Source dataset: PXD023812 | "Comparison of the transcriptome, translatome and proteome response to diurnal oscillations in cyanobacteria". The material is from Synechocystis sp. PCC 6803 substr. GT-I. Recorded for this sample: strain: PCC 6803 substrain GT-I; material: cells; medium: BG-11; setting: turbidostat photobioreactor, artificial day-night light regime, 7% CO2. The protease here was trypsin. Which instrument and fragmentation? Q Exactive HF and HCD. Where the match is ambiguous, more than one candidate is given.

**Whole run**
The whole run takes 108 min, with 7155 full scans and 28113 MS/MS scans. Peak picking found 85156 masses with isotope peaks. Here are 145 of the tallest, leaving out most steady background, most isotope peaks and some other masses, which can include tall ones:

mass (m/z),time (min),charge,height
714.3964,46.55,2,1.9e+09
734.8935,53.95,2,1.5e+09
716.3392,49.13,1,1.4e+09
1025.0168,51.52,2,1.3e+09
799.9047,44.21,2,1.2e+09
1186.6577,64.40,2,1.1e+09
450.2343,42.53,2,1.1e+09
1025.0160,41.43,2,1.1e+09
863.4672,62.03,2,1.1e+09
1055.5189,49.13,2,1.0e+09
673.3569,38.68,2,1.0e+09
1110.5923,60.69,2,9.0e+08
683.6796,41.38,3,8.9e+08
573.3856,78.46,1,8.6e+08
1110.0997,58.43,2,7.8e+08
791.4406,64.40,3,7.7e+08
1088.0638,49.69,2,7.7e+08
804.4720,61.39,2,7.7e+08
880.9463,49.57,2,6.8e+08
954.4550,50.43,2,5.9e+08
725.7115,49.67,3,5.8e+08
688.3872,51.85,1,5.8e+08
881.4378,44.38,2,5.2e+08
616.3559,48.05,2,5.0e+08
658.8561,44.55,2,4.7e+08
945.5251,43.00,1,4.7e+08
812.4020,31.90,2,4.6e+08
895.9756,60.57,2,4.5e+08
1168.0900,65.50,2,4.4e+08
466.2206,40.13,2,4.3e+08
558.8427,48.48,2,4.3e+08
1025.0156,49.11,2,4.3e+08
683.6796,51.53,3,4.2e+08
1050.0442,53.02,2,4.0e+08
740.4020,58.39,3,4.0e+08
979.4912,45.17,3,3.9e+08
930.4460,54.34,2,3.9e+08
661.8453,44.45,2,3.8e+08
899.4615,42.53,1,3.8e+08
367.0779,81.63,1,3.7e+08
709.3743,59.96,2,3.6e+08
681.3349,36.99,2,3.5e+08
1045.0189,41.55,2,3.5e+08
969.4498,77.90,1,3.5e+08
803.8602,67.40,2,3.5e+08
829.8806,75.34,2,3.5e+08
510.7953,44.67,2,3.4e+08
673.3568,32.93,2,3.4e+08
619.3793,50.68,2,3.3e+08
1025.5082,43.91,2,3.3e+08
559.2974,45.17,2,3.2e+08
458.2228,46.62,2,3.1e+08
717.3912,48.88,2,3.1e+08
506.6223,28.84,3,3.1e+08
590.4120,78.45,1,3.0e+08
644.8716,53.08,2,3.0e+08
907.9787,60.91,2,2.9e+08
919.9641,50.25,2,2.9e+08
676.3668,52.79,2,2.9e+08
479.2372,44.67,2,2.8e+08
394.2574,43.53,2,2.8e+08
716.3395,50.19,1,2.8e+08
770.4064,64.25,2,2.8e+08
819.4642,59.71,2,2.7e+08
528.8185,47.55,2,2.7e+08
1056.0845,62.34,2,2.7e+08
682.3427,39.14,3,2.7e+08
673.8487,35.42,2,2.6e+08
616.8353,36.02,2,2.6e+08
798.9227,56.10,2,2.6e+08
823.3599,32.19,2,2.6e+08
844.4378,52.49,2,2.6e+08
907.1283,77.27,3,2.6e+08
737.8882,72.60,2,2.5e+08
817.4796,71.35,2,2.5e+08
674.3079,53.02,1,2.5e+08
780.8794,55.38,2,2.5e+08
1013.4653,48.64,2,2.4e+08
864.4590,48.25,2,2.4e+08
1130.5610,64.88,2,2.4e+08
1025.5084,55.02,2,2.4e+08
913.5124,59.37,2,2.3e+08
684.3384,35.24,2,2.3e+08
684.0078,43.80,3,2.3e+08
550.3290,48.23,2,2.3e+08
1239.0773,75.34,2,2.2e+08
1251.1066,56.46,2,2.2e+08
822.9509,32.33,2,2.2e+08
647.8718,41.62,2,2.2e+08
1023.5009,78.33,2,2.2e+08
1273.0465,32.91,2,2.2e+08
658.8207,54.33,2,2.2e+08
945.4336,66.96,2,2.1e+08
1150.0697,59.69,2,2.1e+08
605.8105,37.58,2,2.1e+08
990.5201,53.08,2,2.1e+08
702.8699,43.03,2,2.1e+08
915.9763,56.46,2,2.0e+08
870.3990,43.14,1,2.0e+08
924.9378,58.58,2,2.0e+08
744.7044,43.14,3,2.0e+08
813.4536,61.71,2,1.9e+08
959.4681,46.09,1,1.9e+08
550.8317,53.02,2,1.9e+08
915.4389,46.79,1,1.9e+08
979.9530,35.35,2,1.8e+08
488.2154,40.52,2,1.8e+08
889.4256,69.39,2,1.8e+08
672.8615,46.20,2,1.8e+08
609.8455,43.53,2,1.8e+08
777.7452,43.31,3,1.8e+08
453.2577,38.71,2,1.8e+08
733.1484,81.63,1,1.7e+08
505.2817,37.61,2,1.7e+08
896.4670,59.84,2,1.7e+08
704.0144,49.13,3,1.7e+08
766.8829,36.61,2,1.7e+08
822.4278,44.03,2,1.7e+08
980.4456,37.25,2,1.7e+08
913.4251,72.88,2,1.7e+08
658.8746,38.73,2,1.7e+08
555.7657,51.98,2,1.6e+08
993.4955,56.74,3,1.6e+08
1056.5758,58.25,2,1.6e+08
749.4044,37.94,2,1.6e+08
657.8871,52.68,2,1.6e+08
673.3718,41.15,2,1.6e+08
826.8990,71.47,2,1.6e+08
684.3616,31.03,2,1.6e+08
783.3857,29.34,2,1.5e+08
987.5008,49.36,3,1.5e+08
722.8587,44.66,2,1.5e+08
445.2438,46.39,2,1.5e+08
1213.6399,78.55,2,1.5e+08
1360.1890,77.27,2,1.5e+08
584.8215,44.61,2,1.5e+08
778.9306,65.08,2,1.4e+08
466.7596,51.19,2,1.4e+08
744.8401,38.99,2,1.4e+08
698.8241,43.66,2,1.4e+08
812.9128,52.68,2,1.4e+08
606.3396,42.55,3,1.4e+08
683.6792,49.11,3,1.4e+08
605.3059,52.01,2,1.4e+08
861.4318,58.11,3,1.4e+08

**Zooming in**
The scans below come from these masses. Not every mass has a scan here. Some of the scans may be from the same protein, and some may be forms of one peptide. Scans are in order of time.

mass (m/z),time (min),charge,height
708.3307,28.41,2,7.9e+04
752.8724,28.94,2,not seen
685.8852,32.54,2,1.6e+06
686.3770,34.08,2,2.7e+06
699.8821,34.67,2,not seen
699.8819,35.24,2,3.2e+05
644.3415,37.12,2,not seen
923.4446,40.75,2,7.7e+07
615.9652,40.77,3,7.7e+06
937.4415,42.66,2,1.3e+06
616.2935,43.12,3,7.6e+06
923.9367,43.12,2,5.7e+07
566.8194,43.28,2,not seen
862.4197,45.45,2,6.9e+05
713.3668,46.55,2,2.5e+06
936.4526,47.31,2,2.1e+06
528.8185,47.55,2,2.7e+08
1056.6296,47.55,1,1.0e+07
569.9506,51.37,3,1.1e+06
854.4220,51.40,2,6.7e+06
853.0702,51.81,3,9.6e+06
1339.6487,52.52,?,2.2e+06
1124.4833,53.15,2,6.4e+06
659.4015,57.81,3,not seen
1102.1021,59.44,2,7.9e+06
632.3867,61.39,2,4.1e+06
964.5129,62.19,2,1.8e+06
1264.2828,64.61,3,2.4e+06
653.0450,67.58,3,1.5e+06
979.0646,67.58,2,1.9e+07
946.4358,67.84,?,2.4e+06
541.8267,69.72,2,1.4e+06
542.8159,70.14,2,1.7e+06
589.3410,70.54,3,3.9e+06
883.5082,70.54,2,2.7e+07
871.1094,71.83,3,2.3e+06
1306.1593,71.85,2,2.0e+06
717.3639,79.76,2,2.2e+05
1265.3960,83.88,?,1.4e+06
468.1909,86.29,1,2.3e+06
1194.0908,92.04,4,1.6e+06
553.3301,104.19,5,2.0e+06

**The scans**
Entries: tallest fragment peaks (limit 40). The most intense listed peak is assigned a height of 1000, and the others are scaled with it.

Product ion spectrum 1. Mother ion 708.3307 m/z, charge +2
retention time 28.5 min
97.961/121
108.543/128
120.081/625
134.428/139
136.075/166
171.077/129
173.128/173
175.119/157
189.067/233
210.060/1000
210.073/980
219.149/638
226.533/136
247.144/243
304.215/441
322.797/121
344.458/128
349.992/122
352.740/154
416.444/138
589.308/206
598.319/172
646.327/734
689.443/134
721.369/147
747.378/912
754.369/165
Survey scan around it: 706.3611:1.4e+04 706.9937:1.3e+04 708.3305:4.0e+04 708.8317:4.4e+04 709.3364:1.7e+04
Proposed peptides: no confident match

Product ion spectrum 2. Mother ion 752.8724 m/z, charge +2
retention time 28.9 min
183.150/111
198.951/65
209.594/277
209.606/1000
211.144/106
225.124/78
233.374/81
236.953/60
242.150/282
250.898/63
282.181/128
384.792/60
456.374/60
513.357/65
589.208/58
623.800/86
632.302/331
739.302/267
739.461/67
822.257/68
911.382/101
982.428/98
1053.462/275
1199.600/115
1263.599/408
Proposed peptides: {"IQPLAATASGGEM(+15.99)SR": "very likely"}
Protein: DNA repair protein RecN (recN, P74374)
Assigned peaks: y(13) (1263.599) | y(13) 2+ (632.302) | b(2) (242.150) | y(11) (1053.462) | y(7) (739.302) | int PLA (282.181) | y(13)-CH4SO (1199.600) | int PL-CO (183.150) | int PL (211.144) | y(9) (911.382) | y(10) (982.428) | b(2)-NH3 (225.124)

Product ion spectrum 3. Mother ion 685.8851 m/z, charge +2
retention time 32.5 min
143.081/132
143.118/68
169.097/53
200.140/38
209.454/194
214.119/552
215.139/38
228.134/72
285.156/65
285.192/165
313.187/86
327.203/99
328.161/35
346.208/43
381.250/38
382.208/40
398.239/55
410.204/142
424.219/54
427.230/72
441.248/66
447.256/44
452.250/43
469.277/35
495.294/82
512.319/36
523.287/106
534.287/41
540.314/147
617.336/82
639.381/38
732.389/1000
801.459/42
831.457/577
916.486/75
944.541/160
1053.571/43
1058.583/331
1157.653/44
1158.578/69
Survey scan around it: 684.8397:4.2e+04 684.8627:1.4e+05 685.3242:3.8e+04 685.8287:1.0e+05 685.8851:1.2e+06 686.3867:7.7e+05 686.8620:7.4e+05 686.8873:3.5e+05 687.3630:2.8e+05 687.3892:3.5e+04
Proposed peptides: {"AAAVNIVPTSTGAAK": "near certain"}
Protein: Glyceraldehyde-3-phosphate dehydrogenase 2 (gap2, P80505)
Assigned peaks: y(8) (732.389) | y(9) (831.457) | b(3) (214.119) | y(11) (1058.583) | a(4) (285.192) | y(10) (944.541) | b(6) (540.314) | b(5)-NH3 (410.204) | b(2) (143.081) | b(6)-NH3 (523.287) | int VNI (327.203) | b(4) (313.187) | b(5) (427.230) | int NI (228.134) | int AVN (285.156) | int AVNI (398.239) | y(12) (1157.653) | y(5) (447.256) | y(4) (346.208) | y(6) (534.287) | y(2)-H2O (200.140) | b(7) (639.381) | a(6) (512.319)

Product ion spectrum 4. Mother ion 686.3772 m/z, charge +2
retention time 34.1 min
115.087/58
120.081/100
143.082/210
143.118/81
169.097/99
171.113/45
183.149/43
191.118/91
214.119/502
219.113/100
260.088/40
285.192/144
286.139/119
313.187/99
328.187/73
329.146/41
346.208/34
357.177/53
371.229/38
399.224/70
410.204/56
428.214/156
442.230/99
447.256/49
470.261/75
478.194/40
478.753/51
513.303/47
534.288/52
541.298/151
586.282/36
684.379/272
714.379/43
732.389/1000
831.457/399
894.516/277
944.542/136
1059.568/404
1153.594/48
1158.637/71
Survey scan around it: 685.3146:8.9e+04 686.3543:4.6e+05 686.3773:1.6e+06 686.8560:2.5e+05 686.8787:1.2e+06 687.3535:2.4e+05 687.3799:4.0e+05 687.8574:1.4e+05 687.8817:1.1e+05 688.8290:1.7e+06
Relative to scan 3, the neutral mass is about 0.98 Da heavier. The peaks in common include scan 3's b(3), b(4), y(4), y(5), y(6), y(8), y(9) and y(10). Shifted by that mass: that scan's b(5) to 428.214, b(6) to 541.298, y(11) to 1059.568, y(12) to 1158.637.
Proposed peptides: {"AAAVN(+0.98)IVPTSTGAAK": "near certain"}
Protein: Glyceraldehyde-3-phosphate dehydrogenase 2 (gap2, P80505)
Assigned peaks: y(8) (732.389) | b(3) (214.119) | y(11) (1059.568) | y(9) (831.457) | b(2) (143.082) | b(5) (428.214) | b(6) (541.298) | a(4) (285.192) | y(10) (944.542) | int AVN(+0.98) (286.139) | b(4) (313.187) | int AV-CO (143.118) | int VN(+0.98)I (328.187) | y(12) (1158.637) | int AVN(+0.98)I (399.224) | a(2) (115.087) | b(5)-H2O (410.204) | int AAVN(+0.98) (357.177) | y(6) (534.288) | y(5) (447.256) | a(6) (513.303) | int AV (171.113) | y(8)-H2O (714.379) | y(4) (346.208)

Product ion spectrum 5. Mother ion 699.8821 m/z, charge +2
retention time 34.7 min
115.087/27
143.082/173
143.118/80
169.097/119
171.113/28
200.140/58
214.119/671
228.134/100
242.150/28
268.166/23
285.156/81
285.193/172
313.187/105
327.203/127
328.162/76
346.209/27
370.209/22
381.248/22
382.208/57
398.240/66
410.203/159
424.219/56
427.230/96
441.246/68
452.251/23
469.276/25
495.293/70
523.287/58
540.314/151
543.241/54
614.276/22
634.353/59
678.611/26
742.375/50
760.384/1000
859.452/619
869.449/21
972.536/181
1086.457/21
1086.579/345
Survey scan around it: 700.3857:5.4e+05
Proposed peptides: {"AAAVNIVPTS(+27.99)TGAAK": "toss-up", "AAAVNIVPTST(+27.99)GAAK": "long shot", "AAAVNIVPT(+27.99)STGAAK": "long shot"}
The peaks do not settle the modification site.
Protein: Glyceraldehyde-3-phosphate dehydrogenase 2 (gap2, P80505)
Assigned peaks under the best match: y(8) (760.384) | b(3) (214.119) | y(9) (859.452) | y(11) (1086.579) | y(10) (972.536) | b(2) (143.082) | a(4) (285.193) | b(5)-NH3 (410.203) | b(6) (540.314) | int VNI (327.203) | b(4) (313.187) | int NI (228.134) | b(5) (427.230) | int AVN (285.156) | int AV-CO (143.118) | int AVNI (398.240) | y(2)-H2O (200.140) | b(6)-NH3 (523.287) | int PTS(+27.99)TGA (543.241) | y(8)-H2O (742.375) | int AV (171.113) | int AAV (242.150) | a(2) (115.087) | y(4) (346.209)

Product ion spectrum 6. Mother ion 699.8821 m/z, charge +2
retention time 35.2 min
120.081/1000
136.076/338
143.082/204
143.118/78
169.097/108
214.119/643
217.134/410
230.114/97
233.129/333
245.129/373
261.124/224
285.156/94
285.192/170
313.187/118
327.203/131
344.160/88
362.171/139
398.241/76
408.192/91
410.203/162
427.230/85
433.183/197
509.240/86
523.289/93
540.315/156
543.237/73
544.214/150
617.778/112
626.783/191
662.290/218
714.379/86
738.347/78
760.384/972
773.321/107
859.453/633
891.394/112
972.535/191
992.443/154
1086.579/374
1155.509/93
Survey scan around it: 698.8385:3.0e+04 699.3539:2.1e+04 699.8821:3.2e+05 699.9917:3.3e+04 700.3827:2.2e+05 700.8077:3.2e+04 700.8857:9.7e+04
Proposed peptides: {"AAAVNIVPTS(+27.99)TGAAK": "long shot", "AAAVNIVPT(+27.99)STGAAK": "long shot", "AAAVNIVPTST(+27.99)GAAK": "long shot"}
The peaks do not settle the modification site.
Protein: Glyceraldehyde-3-phosphate dehydrogenase 2 (gap2, P80505), if the peptide is right
Assigned peaks under the best match: y(8) (760.384) | b(3) (214.119) | y(9) (859.453) | y(11) (1086.579) | b(2) (143.082) | y(10) (972.535) | a(4) (285.192) | b(5)-NH3 (410.203) | b(6) (540.315) | int VNI (327.203) | b(4) (313.187) | int TGA (230.114) | int AVN (285.156) | b(6)-NH3 (523.289) | b(5) (427.230) | int AVNI (398.241) | int PTS(+27.99)TGA (543.237)

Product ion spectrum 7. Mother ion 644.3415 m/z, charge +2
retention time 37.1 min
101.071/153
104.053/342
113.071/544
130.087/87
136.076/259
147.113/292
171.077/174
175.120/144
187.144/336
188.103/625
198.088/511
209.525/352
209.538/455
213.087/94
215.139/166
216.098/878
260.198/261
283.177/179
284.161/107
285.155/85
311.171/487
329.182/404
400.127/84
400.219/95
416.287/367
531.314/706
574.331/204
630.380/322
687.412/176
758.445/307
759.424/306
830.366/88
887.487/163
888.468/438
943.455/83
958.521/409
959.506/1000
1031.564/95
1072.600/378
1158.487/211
Proposed peptides: {"NTIAEQ(+0.98)VN(+0.98)GVLK": "near certain"}
Protein: Glyceraldehyde-3-phosphate dehydrogenase 2 (gap2, P80505)
Assigned peaks: y(9) (959.506) | b(2) (216.098) | y(5) (531.314) | a(2) (188.103) | b(2)-H2O (198.088) | b(3)-H2O (311.171) | y(8) (888.468) | b(3) (329.182) | y(4) (416.287) | int TI-CO (187.144) | y(6) (630.380) | y(7) (759.424) | y(1) (147.113) | y(2) (260.198) | int TI (215.139) | b(4) (400.219) | y(1)-NH3 (130.087)

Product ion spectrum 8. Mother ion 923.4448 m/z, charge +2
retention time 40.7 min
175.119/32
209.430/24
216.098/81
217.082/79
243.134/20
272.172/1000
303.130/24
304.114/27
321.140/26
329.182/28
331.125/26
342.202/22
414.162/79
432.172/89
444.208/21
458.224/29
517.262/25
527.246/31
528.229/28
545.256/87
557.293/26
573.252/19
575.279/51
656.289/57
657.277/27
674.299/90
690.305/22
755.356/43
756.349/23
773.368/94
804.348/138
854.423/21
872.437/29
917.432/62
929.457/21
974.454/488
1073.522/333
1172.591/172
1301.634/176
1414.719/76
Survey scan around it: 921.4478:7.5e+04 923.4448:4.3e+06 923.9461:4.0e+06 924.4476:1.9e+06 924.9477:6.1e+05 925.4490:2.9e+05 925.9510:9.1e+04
Proposed peptides: {"TDSQLEVVGINDTSDPR": "near certain"}
Protein: Glyceraldehyde-3-phosphate dehydrogenase 2 (gap2, P80505)
Assigned peaks: y(2) (272.172) | y(9) (974.454) | y(10) (1073.522) | y(12) (1301.634) | y(11) (1172.591) | y(7) (804.348) | b(7) (773.368) | b(6) (674.299) | b(4) (432.172) | b(5) (545.256) | int SQ (216.098) | b(2) (217.082) | b(4)-H2O (414.162) | y(13) (1414.719) | y(8) (917.432) | b(6)-H2O (656.289) | y(5) (575.279) | b(7)-H2O (755.356) | y(1) (175.119) | b(5)-H2O (527.246) | b(8) (872.437) | int SQLE (458.224) | int SQL (329.182) | b(5)-NH3 (528.229) | b(3) (304.114) | b(6)-NH3 (657.277) | int DSQ (331.125) | a(5) (517.262) | int LEV (342.202) | y(6) (690.305) | b(8)-H2O (854.423) | b(9) (929.457) | int DSQL (444.208) | int LE (243.134)

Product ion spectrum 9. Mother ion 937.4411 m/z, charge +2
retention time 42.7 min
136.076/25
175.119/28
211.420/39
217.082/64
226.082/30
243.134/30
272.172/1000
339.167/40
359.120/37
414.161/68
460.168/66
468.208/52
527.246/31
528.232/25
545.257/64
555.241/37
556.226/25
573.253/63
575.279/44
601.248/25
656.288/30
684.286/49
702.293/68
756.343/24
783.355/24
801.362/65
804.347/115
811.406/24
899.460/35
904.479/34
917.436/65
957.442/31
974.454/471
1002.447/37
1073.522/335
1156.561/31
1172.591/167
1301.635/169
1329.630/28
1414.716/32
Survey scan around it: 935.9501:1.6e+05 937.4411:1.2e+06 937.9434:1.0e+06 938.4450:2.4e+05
Relative to scan 8, this peptide measures about 27.99 Da heavier. Shared peaks include scan 8's y(5), y(7), y(8), y(9), y(10), y(11), y(12) and y(13). Moved by the same mass: that scan's b(4) to 460.168, b(5) to 573.253, b(6) to 702.293, b(7) to 801.362.
Proposed peptides: {"TDS(+27.99)QLEVVGINDTSDPR": "very likely"}
Protein: Glyceraldehyde-3-phosphate dehydrogenase 2 (gap2, P80505)
Assigned peaks: y(2) (272.172) | y(9) (974.454) | y(10) (1073.522) | y(12) (1301.635) | y(11) (1172.591) | y(7) (804.347) | b(6) (702.293) | b(4) (460.168) | b(7) (801.362) | y(8) (917.436) | a(5) (545.257) | b(2) (217.082) | b(5) (573.253) | b(6)-H2O (684.286) | y(5) (575.279) | b(5)-H2O (555.241) | int DS(+27.99)Q (359.120) | y(13) (1414.716) | int LE (243.134) | y(1) (175.119) | b(5)-NH3 (556.226) | b(7)-H2O (783.355)

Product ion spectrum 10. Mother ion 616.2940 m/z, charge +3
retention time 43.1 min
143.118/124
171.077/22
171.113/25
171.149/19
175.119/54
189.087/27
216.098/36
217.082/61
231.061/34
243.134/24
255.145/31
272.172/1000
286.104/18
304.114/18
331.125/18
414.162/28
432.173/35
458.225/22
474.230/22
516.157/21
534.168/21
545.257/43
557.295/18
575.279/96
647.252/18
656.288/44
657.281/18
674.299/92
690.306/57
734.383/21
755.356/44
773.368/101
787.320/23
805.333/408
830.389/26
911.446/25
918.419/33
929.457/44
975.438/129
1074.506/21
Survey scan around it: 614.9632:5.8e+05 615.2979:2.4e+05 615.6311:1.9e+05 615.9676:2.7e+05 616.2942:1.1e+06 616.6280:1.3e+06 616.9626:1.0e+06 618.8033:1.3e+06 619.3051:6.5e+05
Against scan 8, the neutral mass is about 0.99 Da heavier. Shared peaks include that scan's b(5), b(6), b(7), b(9), y(1), y(2), y(5) and y(6). Moved by the same mass: scan 8's y(7) to 805.333, y(8) to 918.419, y(9) to 975.438, y(10) to 1074.506.
Proposed peptides: {"TDSQLEVVGIN(+0.98)DTSDPR": "near certain"}
Protein: Glyceraldehyde-3-phosphate dehydrogenase 2 (gap2, P80505)
Assigned peaks: y(2) (272.172) | y(7) (805.333) | y(9) (975.438) | int GI-CO (143.118) | b(7) (773.368) | y(5) (575.279) | b(6) (674.299) | b(2) (217.082) | y(6) (690.306) | y(1) (175.119) | b(6)-H2O (656.288) | b(9) (929.457) | b(7)-H2O (755.356) | b(5) (545.257) | int SQ (216.098) | b(4) (432.173) | int N(+0.98)D (231.061) | y(8) (918.419) | y(2)-NH3 (255.145) | b(4)-H2O (414.162) | a(2) (189.087) | int GI (171.113) | b(9)-H2O (911.446) | int LE (243.134) | y(7)-H2O (787.320) | int SQLE (458.225) | y(4) (474.230) | y(10) (1074.506) | b(3) (304.114) | b(3)-H2O (286.104) | int DSQ (331.125)

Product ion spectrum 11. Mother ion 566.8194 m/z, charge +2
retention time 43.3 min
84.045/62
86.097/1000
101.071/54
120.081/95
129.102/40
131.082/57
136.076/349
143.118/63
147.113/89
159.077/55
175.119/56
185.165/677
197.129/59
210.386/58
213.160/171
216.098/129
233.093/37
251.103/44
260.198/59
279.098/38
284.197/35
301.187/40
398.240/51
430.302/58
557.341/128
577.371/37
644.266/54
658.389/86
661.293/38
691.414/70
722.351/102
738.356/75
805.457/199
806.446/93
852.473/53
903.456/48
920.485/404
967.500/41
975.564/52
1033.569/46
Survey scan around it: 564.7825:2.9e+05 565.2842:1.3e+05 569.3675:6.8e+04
Proposed peptides: {"VINDNFGIIK": "near certain"}
Protein: Glyceraldehyde-3-phosphate dehydrogenase 2 (gap2, P80505)
Assigned peaks: imm(L/I) (86.097) | a(2) (185.165) | y(8) (920.485) | b(2) (213.160) | imm(F) (120.081) | y(7) (806.446) | y(1) (147.113) | y(6) (691.414) | y(2) (260.198) | y(4) (430.302) | y(8)-NH3 (903.456) | y(9) (1033.569) | y(1)-H2O (129.102) | y(5) (577.371) | int GII (284.197)

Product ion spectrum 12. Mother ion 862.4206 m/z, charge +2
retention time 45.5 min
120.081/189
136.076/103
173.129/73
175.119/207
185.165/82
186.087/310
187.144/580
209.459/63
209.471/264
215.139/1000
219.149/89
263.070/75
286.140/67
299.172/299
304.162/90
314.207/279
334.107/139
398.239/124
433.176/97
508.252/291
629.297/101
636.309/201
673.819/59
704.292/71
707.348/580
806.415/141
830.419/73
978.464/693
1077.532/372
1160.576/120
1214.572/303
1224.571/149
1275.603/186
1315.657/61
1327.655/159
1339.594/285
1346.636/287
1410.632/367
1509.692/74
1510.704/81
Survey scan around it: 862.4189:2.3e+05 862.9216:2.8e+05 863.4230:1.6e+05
Proposed peptides: {"TLVAN(+0.98)M(+15.99)VDGVAQGFER": "near certain"}
Protein: Large ribosomal subunit protein uL6 (rplF, P73306)
Assigned peaks: b(2) (215.139) | y(9) (978.464) | a(2) (187.144) | y(6) (707.348) | y(10) (1077.532) | y(13) (1410.632) | int QG (186.087) | int VAQ (299.172) | y(4) (508.252) | y(13)-CH4SO (1346.636) | y(12) (1339.594) | b(3) (314.207) | y(1) (175.119) | y(5) (636.309) | imm(F) (120.081) | y(12)-CH4SO (1275.603) | y(11) (1224.571) | y(7) (806.415) | int AN(+0.98)M(+15.99) (334.107) | y(11)-CH4SO (1160.576) | b(6)-H2O (629.297) | int VAN(+0.98)M(+15.99) (433.176) | y(2) (304.162) | y(14) isotope (1510.704) | int N(+0.98)M(+15.99) (263.070) | y(14) (1509.692) | precursor-CH4SO 2+ (830.419) | int VAN(+0.98) (286.140)

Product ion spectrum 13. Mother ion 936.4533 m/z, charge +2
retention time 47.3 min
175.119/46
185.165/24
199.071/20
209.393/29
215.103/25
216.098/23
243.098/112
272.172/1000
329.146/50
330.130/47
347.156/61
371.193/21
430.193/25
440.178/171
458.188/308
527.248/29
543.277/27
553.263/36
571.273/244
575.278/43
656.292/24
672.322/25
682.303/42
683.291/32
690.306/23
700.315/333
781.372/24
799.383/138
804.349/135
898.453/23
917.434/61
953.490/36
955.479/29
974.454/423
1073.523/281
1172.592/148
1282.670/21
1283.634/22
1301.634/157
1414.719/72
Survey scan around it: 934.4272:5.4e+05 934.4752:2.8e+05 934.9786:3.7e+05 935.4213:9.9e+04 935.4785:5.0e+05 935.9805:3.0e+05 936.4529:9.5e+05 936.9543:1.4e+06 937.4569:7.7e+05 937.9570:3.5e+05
Relative to scan 8, this peptide measures about 26.02 Da heavier. Recurring here: that scan's y(6), y(7), y(8), y(9), y(10), y(11), y(12) and y(13). Moved by the same mass: that scan's b(2) to 243.098, b(3) to 330.130, b(4) to 458.188, b(5) to 571.273, b(6) to 700.315.
Proposed peptides: {"(+26.02)-TDSQLEVVGINDTSDPR": "likely"}
Protein: Glyceraldehyde-3-phosphate dehydrogenase 2 (gap2, P80505), if the peptide is right
Assigned peaks: y(2) (272.172) | y(9) (974.454) | b(6) (700.315) | b(4) (458.188) | y(10) (1073.523) | b(5) (571.273) | b(4)-H2O (440.178) | y(12) (1301.634) | y(11) (1172.592) | b(7) (799.383) | y(7) (804.349) | b(2) (243.098) | y(13) (1414.719) | y(8) (917.434) | b(3) (330.130) | y(1) (175.119) | y(5) (575.278) | b(6)-H2O (682.303) | b(5)-H2O (553.263) | b(6)-NH3 (683.291) | b(9) (955.479) | a(5) (543.277) | a(6) (672.322) | a(4) (430.193) | a(2) (215.103) | b(7)-H2O (781.372) | int SQ (216.098) | b(8) (898.453) | y(6) (690.306) | y(12)-H2O (1283.634) | int QLE (371.193)

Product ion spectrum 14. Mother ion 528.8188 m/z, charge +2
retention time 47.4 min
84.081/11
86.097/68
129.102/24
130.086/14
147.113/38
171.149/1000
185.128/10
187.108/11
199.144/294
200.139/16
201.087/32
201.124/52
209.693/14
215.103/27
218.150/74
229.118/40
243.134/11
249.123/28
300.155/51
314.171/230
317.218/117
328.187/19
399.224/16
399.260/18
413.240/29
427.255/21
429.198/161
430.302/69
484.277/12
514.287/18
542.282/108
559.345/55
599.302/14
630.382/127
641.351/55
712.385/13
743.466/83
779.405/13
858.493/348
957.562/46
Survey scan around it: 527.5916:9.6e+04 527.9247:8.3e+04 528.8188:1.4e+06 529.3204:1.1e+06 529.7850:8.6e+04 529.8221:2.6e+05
Proposed peptides: {"VVDLAEIVAK": "near certain"}
Protein: Glyceraldehyde-3-phosphate dehydrogenase 2 (gap2, P80505)
Assigned peaks: a(2) (171.149) | y(8) (858.493) | b(2) (199.144) | b(3) (314.171) | int DLAE (429.198) | y(6) (630.382) | y(3) (317.218) | y(7) (743.466) | y(2) (218.150) | y(4) (430.302) | imm(L/I) (86.097) | y(5) (559.345) | y(2)-NH3 (201.124) | int DLA (300.155) | y(9) (957.562) | int DL (229.118) | y(1) (147.113) | int AE (201.087) | int AEIV (413.240) | int VD (215.103) | y(1)-H2O (129.102) | b(4) (427.255) | int VDL (328.187) | a(4) (399.260) | y(2)-H2O (200.139) | int VDLA (399.224) | y(1)-NH3 (130.086) | int EI (243.134) | int VD-CO (187.108) | imm(K-NH3) (84.081) | int LA (185.128)

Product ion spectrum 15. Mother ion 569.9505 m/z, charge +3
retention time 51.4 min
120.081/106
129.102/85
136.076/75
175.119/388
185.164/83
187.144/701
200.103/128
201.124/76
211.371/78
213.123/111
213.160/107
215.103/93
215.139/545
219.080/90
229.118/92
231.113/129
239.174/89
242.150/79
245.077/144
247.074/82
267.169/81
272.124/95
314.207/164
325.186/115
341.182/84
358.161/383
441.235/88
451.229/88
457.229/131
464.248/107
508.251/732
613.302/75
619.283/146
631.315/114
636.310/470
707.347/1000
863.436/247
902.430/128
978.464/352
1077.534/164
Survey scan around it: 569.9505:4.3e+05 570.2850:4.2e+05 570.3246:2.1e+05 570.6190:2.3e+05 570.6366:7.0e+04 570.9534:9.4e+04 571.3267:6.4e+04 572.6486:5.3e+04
Relative to scan 12, the neutral mass is about 16.00 Da lighter. Shared peaks include scan 12's b(2), b(3), y(1), y(4), y(5), y(6), y(9) and y(10).
Proposed peptides: {"TLVAN(+0.98)MVDGVAQGFER": "very likely"}
Protein: Large ribosomal subunit protein uL6 (rplF, P73306)
Assigned peaks: y(6) (707.347) | y(4) (508.251) | a(2) (187.144) | b(2) (215.139) | y(5) (636.310) | y(1) (175.119) | y(9) (978.464) | y(8) (863.436) | b(3) (314.207) | y(10) (1077.534) | y(5)-NH3 (619.283) | b(9) (902.430) | int AQ (200.103) | b(6) (631.315) | int LV (213.160) | imm(F) (120.081) | int VDG (272.124) | int VD (215.103) | int N(+0.98)M-CO (219.080) | y(3) (451.229) | int LV-CO (185.164) | int N(+0.98)M (247.074) | b(6)-H2O (613.302)

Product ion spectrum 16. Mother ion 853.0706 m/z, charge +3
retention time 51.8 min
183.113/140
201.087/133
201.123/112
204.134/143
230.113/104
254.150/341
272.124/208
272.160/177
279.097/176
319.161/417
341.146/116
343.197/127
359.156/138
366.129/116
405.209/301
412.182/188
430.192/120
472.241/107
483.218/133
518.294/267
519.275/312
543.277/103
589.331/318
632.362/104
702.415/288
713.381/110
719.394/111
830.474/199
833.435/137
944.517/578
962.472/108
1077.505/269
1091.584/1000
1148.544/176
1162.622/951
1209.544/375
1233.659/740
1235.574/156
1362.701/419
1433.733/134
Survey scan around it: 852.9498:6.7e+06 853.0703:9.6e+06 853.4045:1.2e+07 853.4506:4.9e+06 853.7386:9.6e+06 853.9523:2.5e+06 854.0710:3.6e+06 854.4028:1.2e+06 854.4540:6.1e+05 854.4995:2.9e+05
Proposed peptides: {"YDSMLGKLDADISADENSITVN(+0.98)GK": "near certain"}
Protein: Glyceraldehyde-3-phosphate dehydrogenase 2 (gap2, P80505)
Assigned peaks: y(3) (319.161) | b(11) (1209.544) | int ISA-H2O (254.150) | y(5) (519.275) | y(10) (1077.505) | int VN(+0.98)G (272.124) | int ISA (272.160) | b(2) (279.097) | y(11) (1148.544) | y(12) (1235.574) | y(2) (204.134) | y(8) (833.435) | b(3) (366.129) | y(7) (719.394) | y(9) (962.472) | y(6) (632.362)

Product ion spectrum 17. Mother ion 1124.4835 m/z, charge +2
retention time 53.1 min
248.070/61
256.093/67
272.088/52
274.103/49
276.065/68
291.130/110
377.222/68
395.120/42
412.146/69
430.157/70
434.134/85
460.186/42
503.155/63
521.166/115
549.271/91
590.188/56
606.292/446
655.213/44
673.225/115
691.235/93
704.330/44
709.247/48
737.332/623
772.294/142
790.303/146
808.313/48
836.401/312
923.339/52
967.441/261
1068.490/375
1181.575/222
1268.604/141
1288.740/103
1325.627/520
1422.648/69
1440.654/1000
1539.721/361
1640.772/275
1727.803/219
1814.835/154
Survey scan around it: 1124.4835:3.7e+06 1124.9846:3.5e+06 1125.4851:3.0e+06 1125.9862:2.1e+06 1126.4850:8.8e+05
Proposed peptides: {"GTDC(+57.02)SSTVDGSLTMVMGGDMVK": "near certain"}
Protein: Glyceraldehyde-3-phosphate dehydrogenase 2 (gap2, P80505)
Assigned peaks: y(14) (1440.654) | y(7) (737.332) | y(13) (1325.627) | y(6) (606.292) | y(10) (1068.490) | y(15) (1539.721) | y(8) (836.401) | y(16) (1640.772) | y(9) (967.441) | y(11) (1181.575) | y(17) (1727.803) | y(18) (1814.835) | b(8)-H2O (790.303) | y(12) (1268.604) | b(5) (521.166) | b(7)-H2O (691.235) | y(5) (549.271) | b(4) (434.134) | y(14)-H2O (1422.648) | int DC(+57.02) (276.065) | y(3) (377.222) | b(3)-H2O (256.093) | b(5)-H2O (503.155) | int C(+57.02)S (248.070) | b(6)-H2O (590.188) | b(9) (923.339) | b(3) (274.103) | b(8) (808.313) | b(7) (709.247)

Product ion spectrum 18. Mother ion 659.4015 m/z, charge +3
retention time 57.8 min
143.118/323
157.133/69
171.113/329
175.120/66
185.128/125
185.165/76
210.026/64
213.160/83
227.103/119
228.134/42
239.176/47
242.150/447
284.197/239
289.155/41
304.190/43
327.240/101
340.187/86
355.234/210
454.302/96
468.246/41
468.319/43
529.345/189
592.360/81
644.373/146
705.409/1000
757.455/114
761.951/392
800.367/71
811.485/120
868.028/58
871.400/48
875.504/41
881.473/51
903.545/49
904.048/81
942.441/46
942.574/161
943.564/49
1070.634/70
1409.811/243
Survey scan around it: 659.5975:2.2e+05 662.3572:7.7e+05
Proposed peptides: {"AVALVIPELQGKLN(+0.98)GIALR": "near certain"}
Protein: Glyceraldehyde-3-phosphate dehydrogenase 2 (gap2, P80505)
Assigned peaks: y(13) 2+ (705.409) | b(3) (242.150) | y(14) 2+ (761.951) | b(2) (171.113) | a(2) (143.118) | y(13) (1409.811) | int VAL (284.197) | b(4) (355.234) | y(5) (529.345) | y(9) (942.574) | y(6) (644.373) | int AL (185.128) | y(15) 2+ (811.485) | int PE (227.103) | y(7) (757.455) | a(4) (327.240) | b(5) (454.302) | int IPE (340.187) | int LV (213.160) | y(17) 2+ isotope (904.048) | y(11) 2+ (592.360) | int LV-CO (185.165) | y(10) (1070.634) | int AL-CO (157.133) | y(1) (175.120) | y(16) 2+ (868.028) | y(17) 2+ (903.545) | int PELQ (468.246)

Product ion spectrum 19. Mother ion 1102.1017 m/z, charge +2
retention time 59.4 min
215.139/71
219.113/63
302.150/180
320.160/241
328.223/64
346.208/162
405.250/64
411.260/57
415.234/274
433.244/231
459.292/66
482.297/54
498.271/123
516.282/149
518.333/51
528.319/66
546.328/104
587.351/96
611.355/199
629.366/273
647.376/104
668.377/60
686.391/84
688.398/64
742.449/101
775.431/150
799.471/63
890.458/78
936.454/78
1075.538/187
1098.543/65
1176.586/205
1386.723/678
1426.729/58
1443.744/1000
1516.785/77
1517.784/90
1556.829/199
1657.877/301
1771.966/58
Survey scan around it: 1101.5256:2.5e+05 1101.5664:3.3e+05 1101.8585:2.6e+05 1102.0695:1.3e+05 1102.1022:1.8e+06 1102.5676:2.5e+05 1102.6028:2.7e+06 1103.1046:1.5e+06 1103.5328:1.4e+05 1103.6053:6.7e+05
Proposed peptides: {"AFTLITLGPITGQDSTGAIAQK": "near certain"}
Protein: Slr1406 protein (slr1406, P73592)
Assigned peaks: y(15) (1443.744) | y(14) (1386.723) | y(17) (1657.877) | b(4)-H2O (415.234) | b(6)-H2O (629.366) | b(3) (320.160) | b(4) (433.244) | y(12) (1176.586) | y(16) (1556.829) | y(11) (1075.538) | b(3)-H2O (302.150) | y(3) (346.208) | y(8) (775.431) | b(5) (546.328) | b(6) (647.376) | b(7)-H2O (742.449) | y(6) (587.351) | y(9) (890.458) | int TL (215.139) | b(5)-H2O (528.319) | y(4) (459.292) | int TLI (328.223) | a(4) (405.250) | y(7) (688.398) | b(8)-H2O (799.471) | b(2) (219.113) | y(15)-NH3 (1426.729) | a(5) (518.333)

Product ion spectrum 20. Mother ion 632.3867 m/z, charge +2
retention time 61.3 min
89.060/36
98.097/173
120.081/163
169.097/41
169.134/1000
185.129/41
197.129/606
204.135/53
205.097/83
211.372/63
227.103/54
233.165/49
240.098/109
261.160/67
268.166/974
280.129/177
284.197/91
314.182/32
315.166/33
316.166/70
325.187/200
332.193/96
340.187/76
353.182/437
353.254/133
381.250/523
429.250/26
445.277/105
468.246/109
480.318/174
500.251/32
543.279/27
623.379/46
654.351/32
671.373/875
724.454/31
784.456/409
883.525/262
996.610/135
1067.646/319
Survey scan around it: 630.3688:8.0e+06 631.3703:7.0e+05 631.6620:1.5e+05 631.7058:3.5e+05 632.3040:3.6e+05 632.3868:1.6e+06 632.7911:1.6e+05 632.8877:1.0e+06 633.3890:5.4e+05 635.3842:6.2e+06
Proposed peptides: {"(+26.02)-AVALVIPELQGK": "very likely"}
Protein: Glyceraldehyde-3-phosphate dehydrogenase 2 (gap2, P80505)
Assigned peaks: a(2) (169.134) | b(3) (268.166) | y(6) (671.373) | b(2) (197.129) | b(4) (381.250) | y(7) (784.456) | y(10) (1067.646) | y(8) (883.525) | b(5) (480.318) | y(9) (996.610) | a(4) (353.254) | int PELQ (468.246) | y(4) (445.277) | y(3) (332.193) | int VAL (284.197) | int IPE (340.187) | int PE (227.103) | y(2) (204.135) | precursor-H2O 2+ (623.379) | int AL (185.129) | y(3)-NH3 (315.166) | y(3)-H2O (314.182) | y(6)-NH3 (654.351)

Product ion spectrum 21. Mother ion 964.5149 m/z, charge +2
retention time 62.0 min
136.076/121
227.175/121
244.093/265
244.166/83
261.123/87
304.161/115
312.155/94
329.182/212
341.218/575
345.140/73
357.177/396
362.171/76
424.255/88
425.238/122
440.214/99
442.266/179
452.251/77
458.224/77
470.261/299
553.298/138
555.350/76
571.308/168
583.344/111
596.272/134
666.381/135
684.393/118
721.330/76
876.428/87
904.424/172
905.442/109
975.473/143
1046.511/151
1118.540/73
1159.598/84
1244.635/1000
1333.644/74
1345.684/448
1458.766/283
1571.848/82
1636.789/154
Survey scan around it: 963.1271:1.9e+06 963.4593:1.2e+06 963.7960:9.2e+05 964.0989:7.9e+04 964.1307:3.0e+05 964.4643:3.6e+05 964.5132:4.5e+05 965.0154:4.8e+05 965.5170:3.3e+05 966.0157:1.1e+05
Proposed peptides: {"GADLLLTPELALC(+57.02)GYPPK": "near certain"}
Protein: Glutamine-dependent NAD(+) synthetase (nadE, P74292)
Assigned peaks: y(11) (1244.635) | y(3) (341.218) | y(12) (1345.684) | b(4) (357.177) | b(5) (470.261) | y(13) (1458.766) | b(3) (244.093) | a(4) (329.182) | a(5) (442.266) | b(7)-H2O (666.381) | imm(Y) (136.076) | int LL (227.175) | b(7) (684.393) | b(6) (583.344) | int YP (261.123) | y(2) (244.166) | y(14) (1571.848) | b(5)-H2O (452.251) | y(6) (721.330) | a(6) (555.350)

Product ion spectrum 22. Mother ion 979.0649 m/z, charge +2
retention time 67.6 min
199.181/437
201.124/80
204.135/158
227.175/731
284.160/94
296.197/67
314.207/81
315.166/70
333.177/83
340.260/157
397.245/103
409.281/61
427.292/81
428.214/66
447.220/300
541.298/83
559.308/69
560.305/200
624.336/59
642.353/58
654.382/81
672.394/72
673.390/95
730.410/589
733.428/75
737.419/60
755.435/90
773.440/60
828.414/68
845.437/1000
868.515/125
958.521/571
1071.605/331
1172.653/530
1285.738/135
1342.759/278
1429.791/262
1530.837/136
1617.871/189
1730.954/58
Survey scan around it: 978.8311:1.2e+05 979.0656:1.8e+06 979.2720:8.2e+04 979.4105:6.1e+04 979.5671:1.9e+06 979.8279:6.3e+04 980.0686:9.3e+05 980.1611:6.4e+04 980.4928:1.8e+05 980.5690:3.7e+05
Proposed peptides: {"LLLSTSGLTLLN(+0.98)GLLNEGK": "near certain"}
Protein: Flotillin family inner membrane protein sll1021 (sll1021, P72929)
Assigned peaks: y(8) (845.437) | b(2) (227.175) | y(7) (730.410) | y(9) (958.521) | y(11) (1172.653) | a(2) (199.181) | y(10) (1071.605) | y(4) (447.220) | y(13) (1342.759) | y(14) (1429.791) | y(5) (560.305) | y(16) (1617.871) | y(2) (204.135) | b(3) (340.260) | y(15) (1530.837) | y(12) (1285.738) | b(9)-H2O (868.515) | y(6) (673.390) | y(3) (333.177) | b(7)-H2O (654.382) | b(4) (427.292) | int LLS (314.207) | int LS (201.124) | b(7) (672.394) | y(3)-H2O (315.166) | y(8)-NH3 (828.414) | int LLS-H2O (296.197) | b(4)-H2O (409.281) | y(17) (1730.954)

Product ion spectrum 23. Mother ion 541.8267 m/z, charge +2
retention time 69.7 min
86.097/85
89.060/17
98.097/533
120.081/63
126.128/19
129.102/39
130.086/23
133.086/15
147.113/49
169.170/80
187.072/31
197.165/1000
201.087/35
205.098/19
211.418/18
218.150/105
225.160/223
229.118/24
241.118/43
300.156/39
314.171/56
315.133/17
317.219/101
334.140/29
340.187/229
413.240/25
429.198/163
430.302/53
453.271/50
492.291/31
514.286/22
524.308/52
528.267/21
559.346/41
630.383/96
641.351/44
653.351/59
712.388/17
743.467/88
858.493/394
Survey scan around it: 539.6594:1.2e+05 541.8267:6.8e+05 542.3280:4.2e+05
Compared with scan 14, the neutral mass is about 26.02 Da heavier. Recurring here: that scan's y(1), y(2), y(3), y(4), y(5), y(6), y(7) and y(8). Shifted by that mass: that scan's b(2) to 225.160, b(3) to 340.187, b(4) to 453.271.
Proposed peptides: {"(+26.02)-VVDLAEIVAK": "likely"}
Protein: Glyceraldehyde-3-phosphate dehydrogenase 2 (gap2, P80505), if the peptide is right
Assigned peaks: a(2) (197.165) | a(1) (98.097) | y(8) (858.493) | b(3) (340.187) | b(2) (225.160) | int DLAE (429.198) | y(2) (218.150) | y(3) (317.219) | y(6) (630.383) | y(7) (743.467) | imm(L/I) (86.097) | b(6) (653.351) | int LAE (314.171) | y(4) (430.302) | b(5) (524.308) | b(4) (453.271) | y(1) (147.113) | y(5) (559.346) | int DLA (300.156) | y(1)-H2O (129.102) | int AE (201.087) | int AEIV (413.240) | int DL (229.118) | y(1)-NH3 (130.086)

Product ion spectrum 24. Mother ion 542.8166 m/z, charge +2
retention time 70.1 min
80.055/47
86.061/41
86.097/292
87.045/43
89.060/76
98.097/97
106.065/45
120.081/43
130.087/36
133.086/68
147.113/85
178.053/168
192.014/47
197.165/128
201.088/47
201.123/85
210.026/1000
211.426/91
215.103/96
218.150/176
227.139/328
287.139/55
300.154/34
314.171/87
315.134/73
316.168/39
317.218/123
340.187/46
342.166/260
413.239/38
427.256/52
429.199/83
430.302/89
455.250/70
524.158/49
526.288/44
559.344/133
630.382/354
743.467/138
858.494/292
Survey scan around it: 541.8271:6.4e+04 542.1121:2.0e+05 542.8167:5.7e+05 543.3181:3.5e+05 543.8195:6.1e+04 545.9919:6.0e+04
Relative to scan 14, this peptide measures about 28.00 Da heavier. Shared peaks include scan 14's y(1), y(2), y(3), y(4), y(5), y(6), y(7) and y(8). Shifted by that mass: scan 14's b(2) to 227.139, b(3) to 342.166, b(4) to 455.250.
Proposed peptides: {"(+27.99)-VVDLAEIVAK": "very likely"}
Protein: Glyceraldehyde-3-phosphate dehydrogenase 2 (gap2, P80505)
Assigned peaks: y(6) (630.382) | b(2) (227.139) | y(8) (858.494) | imm(L/I) (86.097) | b(3) (342.166) | y(2) (218.150) | y(7) (743.467) | y(5) (559.344) | y(3) (317.218) | int VD (215.103) | y(4) (430.302) | a(3) (314.171) | y(2)-NH3 (201.123) | y(1) (147.113) | int DLAE (429.199) | b(4) (455.250) | a(4) (427.256) | int AE (201.088) | b(5) (526.288) | int AEIV (413.239) | y(1)-NH3 (130.087) | int DLA (300.154)

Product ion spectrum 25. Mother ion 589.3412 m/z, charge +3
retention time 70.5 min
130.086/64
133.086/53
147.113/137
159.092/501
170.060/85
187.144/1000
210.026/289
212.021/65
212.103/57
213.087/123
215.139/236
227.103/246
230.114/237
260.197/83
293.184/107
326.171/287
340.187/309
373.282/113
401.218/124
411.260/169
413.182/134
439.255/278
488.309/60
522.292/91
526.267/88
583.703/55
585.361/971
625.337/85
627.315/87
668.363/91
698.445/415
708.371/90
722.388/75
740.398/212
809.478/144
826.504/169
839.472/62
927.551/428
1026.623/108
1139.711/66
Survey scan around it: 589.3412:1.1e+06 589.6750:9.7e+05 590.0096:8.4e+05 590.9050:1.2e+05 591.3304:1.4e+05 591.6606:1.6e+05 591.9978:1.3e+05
Proposed peptides: {"TIWPELVTQLPDLIK": "near certain"}
Protein: Flotillin family inner membrane protein sll1021 (sll1021, P72929)
Assigned peaks: y(3) 2+ (187.144) | y(5) (585.361) | imm(W) (159.092) | y(8) (927.551) | y(6) (698.445) | int PEL (340.187) | int LPD (326.171) | int PELV (439.255) | int PE (227.103) | int TQ (230.114) | b(2) (215.139) | b(6) (740.398) | y(7) (826.504) | y(7)-NH3 (809.478) | y(1) (147.113) | int WPE (413.182) | b(3) (401.218) | int PD (213.087) | y(3) (373.282) | y(9) (1026.623) | y(5) 2+ (293.184) | int PELVTQ (668.363) | int IWPE (526.267) | b(5) (627.315) | y(2) (260.197) | b(6)-H2O (722.388) | y(10) (1139.711) | y(1)-NH3 (130.086) | b(7) (839.472) | y(4) (488.309) | int TQ-H2O (212.103)

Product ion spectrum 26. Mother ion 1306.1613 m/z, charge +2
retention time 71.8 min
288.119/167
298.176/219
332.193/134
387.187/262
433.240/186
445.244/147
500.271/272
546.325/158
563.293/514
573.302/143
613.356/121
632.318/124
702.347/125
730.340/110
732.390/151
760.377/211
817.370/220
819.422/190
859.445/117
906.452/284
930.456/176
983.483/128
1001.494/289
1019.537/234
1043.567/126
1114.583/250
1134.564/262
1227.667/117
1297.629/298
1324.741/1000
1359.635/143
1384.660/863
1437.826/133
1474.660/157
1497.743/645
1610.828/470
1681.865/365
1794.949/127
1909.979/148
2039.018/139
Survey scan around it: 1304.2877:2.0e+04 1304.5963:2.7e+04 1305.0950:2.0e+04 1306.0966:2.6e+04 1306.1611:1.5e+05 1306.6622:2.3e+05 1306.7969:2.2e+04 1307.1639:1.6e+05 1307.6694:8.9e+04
Proposed peptides: {"SPLFQEDLALLSYDLSSGELTGQK": "near certain"}
Protein: Glutamine-dependent NAD(+) synthetase (nadE, P74292)
Assigned peaks: y(13) (1384.660) | y(14) (1497.743) | y(15) (1610.828) | y(16) (1681.865) | y(12) (1297.629) | b(9) (1001.494) | y(9) (906.452) | int SGEL (387.187) | y(11) (1134.564) | b(10) (1114.583) | y(10) (1019.537) | b(7) (817.370) | b(3) (298.176) | y(8) (819.422) | y(4) (433.240) | b(8) (930.456) | y(5) (546.325) | y(7) (732.390) | y(18) (1909.979) | b(4) (445.244) | b(5) (573.302) | y(19) (2039.018) | y(3) (332.193) | b(9)-H2O (983.483) | y(17) (1794.949) | b(6) (702.347) | b(11) (1227.667) | int PLFQED (730.340)

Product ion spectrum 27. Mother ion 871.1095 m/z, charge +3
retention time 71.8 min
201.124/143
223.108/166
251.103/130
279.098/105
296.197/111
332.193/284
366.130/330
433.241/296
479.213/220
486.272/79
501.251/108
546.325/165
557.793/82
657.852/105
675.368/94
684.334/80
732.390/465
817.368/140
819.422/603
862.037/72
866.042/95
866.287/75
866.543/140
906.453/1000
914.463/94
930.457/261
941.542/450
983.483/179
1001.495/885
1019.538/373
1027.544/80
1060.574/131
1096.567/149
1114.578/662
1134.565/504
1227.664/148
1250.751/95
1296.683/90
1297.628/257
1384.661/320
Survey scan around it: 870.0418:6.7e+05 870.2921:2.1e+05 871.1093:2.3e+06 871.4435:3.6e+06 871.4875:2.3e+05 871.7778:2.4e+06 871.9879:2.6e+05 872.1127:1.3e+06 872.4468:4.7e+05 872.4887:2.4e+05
Same neutral mass as scan 26, in a different charge state and at about the same time. Shared peaks include that scan's y(5), y(7), y(8), y(9), y(10), y(11), y(12) and y(13).
Proposed peptides: {"SPLFQEDLALLSYDLSSGELTGQK": "near certain"}
Protein: Glutamine-dependent NAD(+) synthetase (nadE, P74292)
Assigned peaks: y(9) (906.453) | b(9) (1001.495) | b(10) (1114.578) | y(8) (819.422) | y(11) (1134.565) | y(7) (732.390) | y(10) (1019.538) | int SYD (366.130) | y(13) (1384.661) | y(4) (433.241) | y(3) (332.193) | b(8) (930.457) | y(12) (1297.628) | int LSYD (479.213) | b(9)-H2O (983.483) | int SY-CO (223.108) | y(5) (546.325) | b(10)-H2O (1096.567) | b(11) (1227.664) | int LS (201.124) | b(7) (817.368) | int SY (251.103) | int YD (279.098) | y(6) (675.368) | b(12)-H2O (1296.683) | b(6)-H2O (684.334) | int PLFQ (486.272)

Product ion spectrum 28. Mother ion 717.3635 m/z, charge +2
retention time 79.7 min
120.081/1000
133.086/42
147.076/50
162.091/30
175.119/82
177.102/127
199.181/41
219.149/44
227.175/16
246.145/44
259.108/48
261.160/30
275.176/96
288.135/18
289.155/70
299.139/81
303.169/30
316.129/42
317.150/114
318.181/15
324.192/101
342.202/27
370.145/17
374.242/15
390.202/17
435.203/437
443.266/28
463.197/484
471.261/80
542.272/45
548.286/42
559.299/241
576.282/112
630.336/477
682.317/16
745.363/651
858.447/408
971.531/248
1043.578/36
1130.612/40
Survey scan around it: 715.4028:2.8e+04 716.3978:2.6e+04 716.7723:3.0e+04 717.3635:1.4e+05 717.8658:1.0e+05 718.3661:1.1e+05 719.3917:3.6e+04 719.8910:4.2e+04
Proposed peptides: {"(-17.03)-QFGFLIDAPTWR": "near certain"}
Protein: Slr1189 protein (slr1189, P74718)
Assigned peaks: imm(F) (120.081) | y(6) (745.363) | b(4) (463.197) | y(5) (630.336) | a(4) (435.203) | y(7) (858.447) | y(8) (971.531) | y(4) (559.299) | b(5) (576.282) | y(1) (175.119) | b(2) (259.108) | y(4)-NH3 (542.272) | a(5) (548.286) | b(3) (316.129) | int LI-CO (199.181) | int FL (261.160) | int LID (342.202) | a(3) (288.135) | int LI (227.175) | int FLI (374.242) | int GFL (318.181)

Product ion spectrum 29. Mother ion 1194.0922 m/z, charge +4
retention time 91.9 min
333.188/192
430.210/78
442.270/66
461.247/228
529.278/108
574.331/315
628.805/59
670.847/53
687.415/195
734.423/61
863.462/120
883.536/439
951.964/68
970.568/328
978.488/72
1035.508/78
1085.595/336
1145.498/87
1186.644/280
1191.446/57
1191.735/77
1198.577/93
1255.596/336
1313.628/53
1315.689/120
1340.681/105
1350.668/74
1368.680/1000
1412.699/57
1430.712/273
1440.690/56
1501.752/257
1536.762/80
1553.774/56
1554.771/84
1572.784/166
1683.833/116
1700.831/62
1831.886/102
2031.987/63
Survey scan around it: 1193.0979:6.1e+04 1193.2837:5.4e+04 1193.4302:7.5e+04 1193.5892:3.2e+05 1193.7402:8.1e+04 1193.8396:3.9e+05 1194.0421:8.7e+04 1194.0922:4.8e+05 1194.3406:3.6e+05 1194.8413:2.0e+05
Proposed peptides: no peptide assigned

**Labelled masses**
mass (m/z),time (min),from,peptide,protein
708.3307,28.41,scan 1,no label,-
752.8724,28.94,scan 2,IQPLAATASGGEM(+15.99)SR,recN
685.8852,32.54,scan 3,AAAVNIVPTSTGAAK,gap2
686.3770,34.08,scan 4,AAAVN(+0.98)IVPTSTGAAK,gap2
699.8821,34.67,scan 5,AAAVNIVPTS(+27.99)TGAAK (site uncertain),gap2
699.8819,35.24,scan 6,AAAVNIVPTS(+27.99)TGAAK (only a guess),"gap2, if the peptide is right"
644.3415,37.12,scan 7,NTIAEQ(+0.98)VN(+0.98)GVLK,gap2
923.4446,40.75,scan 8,TDSQLEVVGINDTSDPR,gap2
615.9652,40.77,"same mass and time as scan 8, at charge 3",TDSQLEVVGINDTSDPR,gap2
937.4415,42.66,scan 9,TDS(+27.99)QLEVVGINDTSDPR,gap2
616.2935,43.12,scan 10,TDSQLEVVGIN(+0.98)DTSDPR,gap2
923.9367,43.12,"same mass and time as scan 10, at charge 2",TDSQLEVVGIN(+0.98)DTSDPR,gap2
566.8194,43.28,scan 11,VINDNFGIIK,gap2
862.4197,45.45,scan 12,TLVAN(+0.98)M(+15.99)VDGVAQGFER,rplF
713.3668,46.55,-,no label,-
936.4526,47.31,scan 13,(+26.02)-TDSQLEVVGINDTSDPR (uncertain),"gap2, if the peptide is right"
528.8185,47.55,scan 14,VVDLAEIVAK,gap2
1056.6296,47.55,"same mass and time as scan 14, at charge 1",VVDLAEIVAK,gap2
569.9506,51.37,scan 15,TLVAN(+0.98)MVDGVAQGFER,rplF
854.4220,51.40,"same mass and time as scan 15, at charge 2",TLVAN(+0.98)MVDGVAQGFER,rplF
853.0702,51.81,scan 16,YDSMLGKLDADISADENSITVN(+0.98)GK,gap2
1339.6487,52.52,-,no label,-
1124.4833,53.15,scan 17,GTDC(+57.02)SSTVDGSLTMVMGGDMVK,gap2
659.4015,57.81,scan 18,AVALVIPELQGKLN(+0.98)GIALR,gap2
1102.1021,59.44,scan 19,AFTLITLGPITGQDSTGAIAQK,Slr1406 protein (P73592)
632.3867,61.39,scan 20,(+26.02)-AVALVIPELQGK,gap2
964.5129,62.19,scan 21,GADLLLTPELALC(+57.02)GYPPK,nadE
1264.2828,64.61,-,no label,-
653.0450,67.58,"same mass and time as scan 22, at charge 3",LLLSTSGLTLLN(+0.98)GLLNEGK,sll1021
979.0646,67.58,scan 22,LLLSTSGLTLLN(+0.98)GLLNEGK,sll1021
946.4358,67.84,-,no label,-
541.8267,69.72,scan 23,(+26.02)-VVDLAEIVAK (uncertain),"gap2, if the peptide is right"
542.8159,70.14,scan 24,(+27.99)-VVDLAEIVAK,gap2
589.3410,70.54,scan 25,TIWPELVTQLPDLIK,sll1021
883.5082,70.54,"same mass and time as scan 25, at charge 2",TIWPELVTQLPDLIK,sll1021
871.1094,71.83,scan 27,SPLFQEDLALLSYDLSSGELTGQK,nadE
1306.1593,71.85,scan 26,SPLFQEDLALLSYDLSSGELTGQK,nadE
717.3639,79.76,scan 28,(-17.03)-QFGFLIDAPTWR,Slr1189 protein (P74718)
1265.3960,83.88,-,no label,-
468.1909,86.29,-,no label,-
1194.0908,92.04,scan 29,no label,-
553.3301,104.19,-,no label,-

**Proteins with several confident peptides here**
- Scans 3, 4, 5, 7, 8, 9, 10, 11, 14, 16, 17, 18, 20 and 24: 9 peptides of Glyceraldehyde-3-phosphate dehydrogenase 2 (gap2, P80505). These scans cover residues 24-40, 48-71, 165-174, 202-235, 253-264, 289-310 and 325-334 of its 337 residues. Scans 6, 13 and 23 may belong here too.
- Scans 21, 26 and 27: 2 peptides of Glutamine-dependent NAD(+) synthetase (nadE, P74292). These scans cover residues 34-51 and 246-269 of its 558 residues.
- Scans 22 and 25: 2 peptides of Flotillin family inner membrane protein sll1021 (sll1021, P72929). These scans cover residues 559-573 and 609-627 of its 673 residues.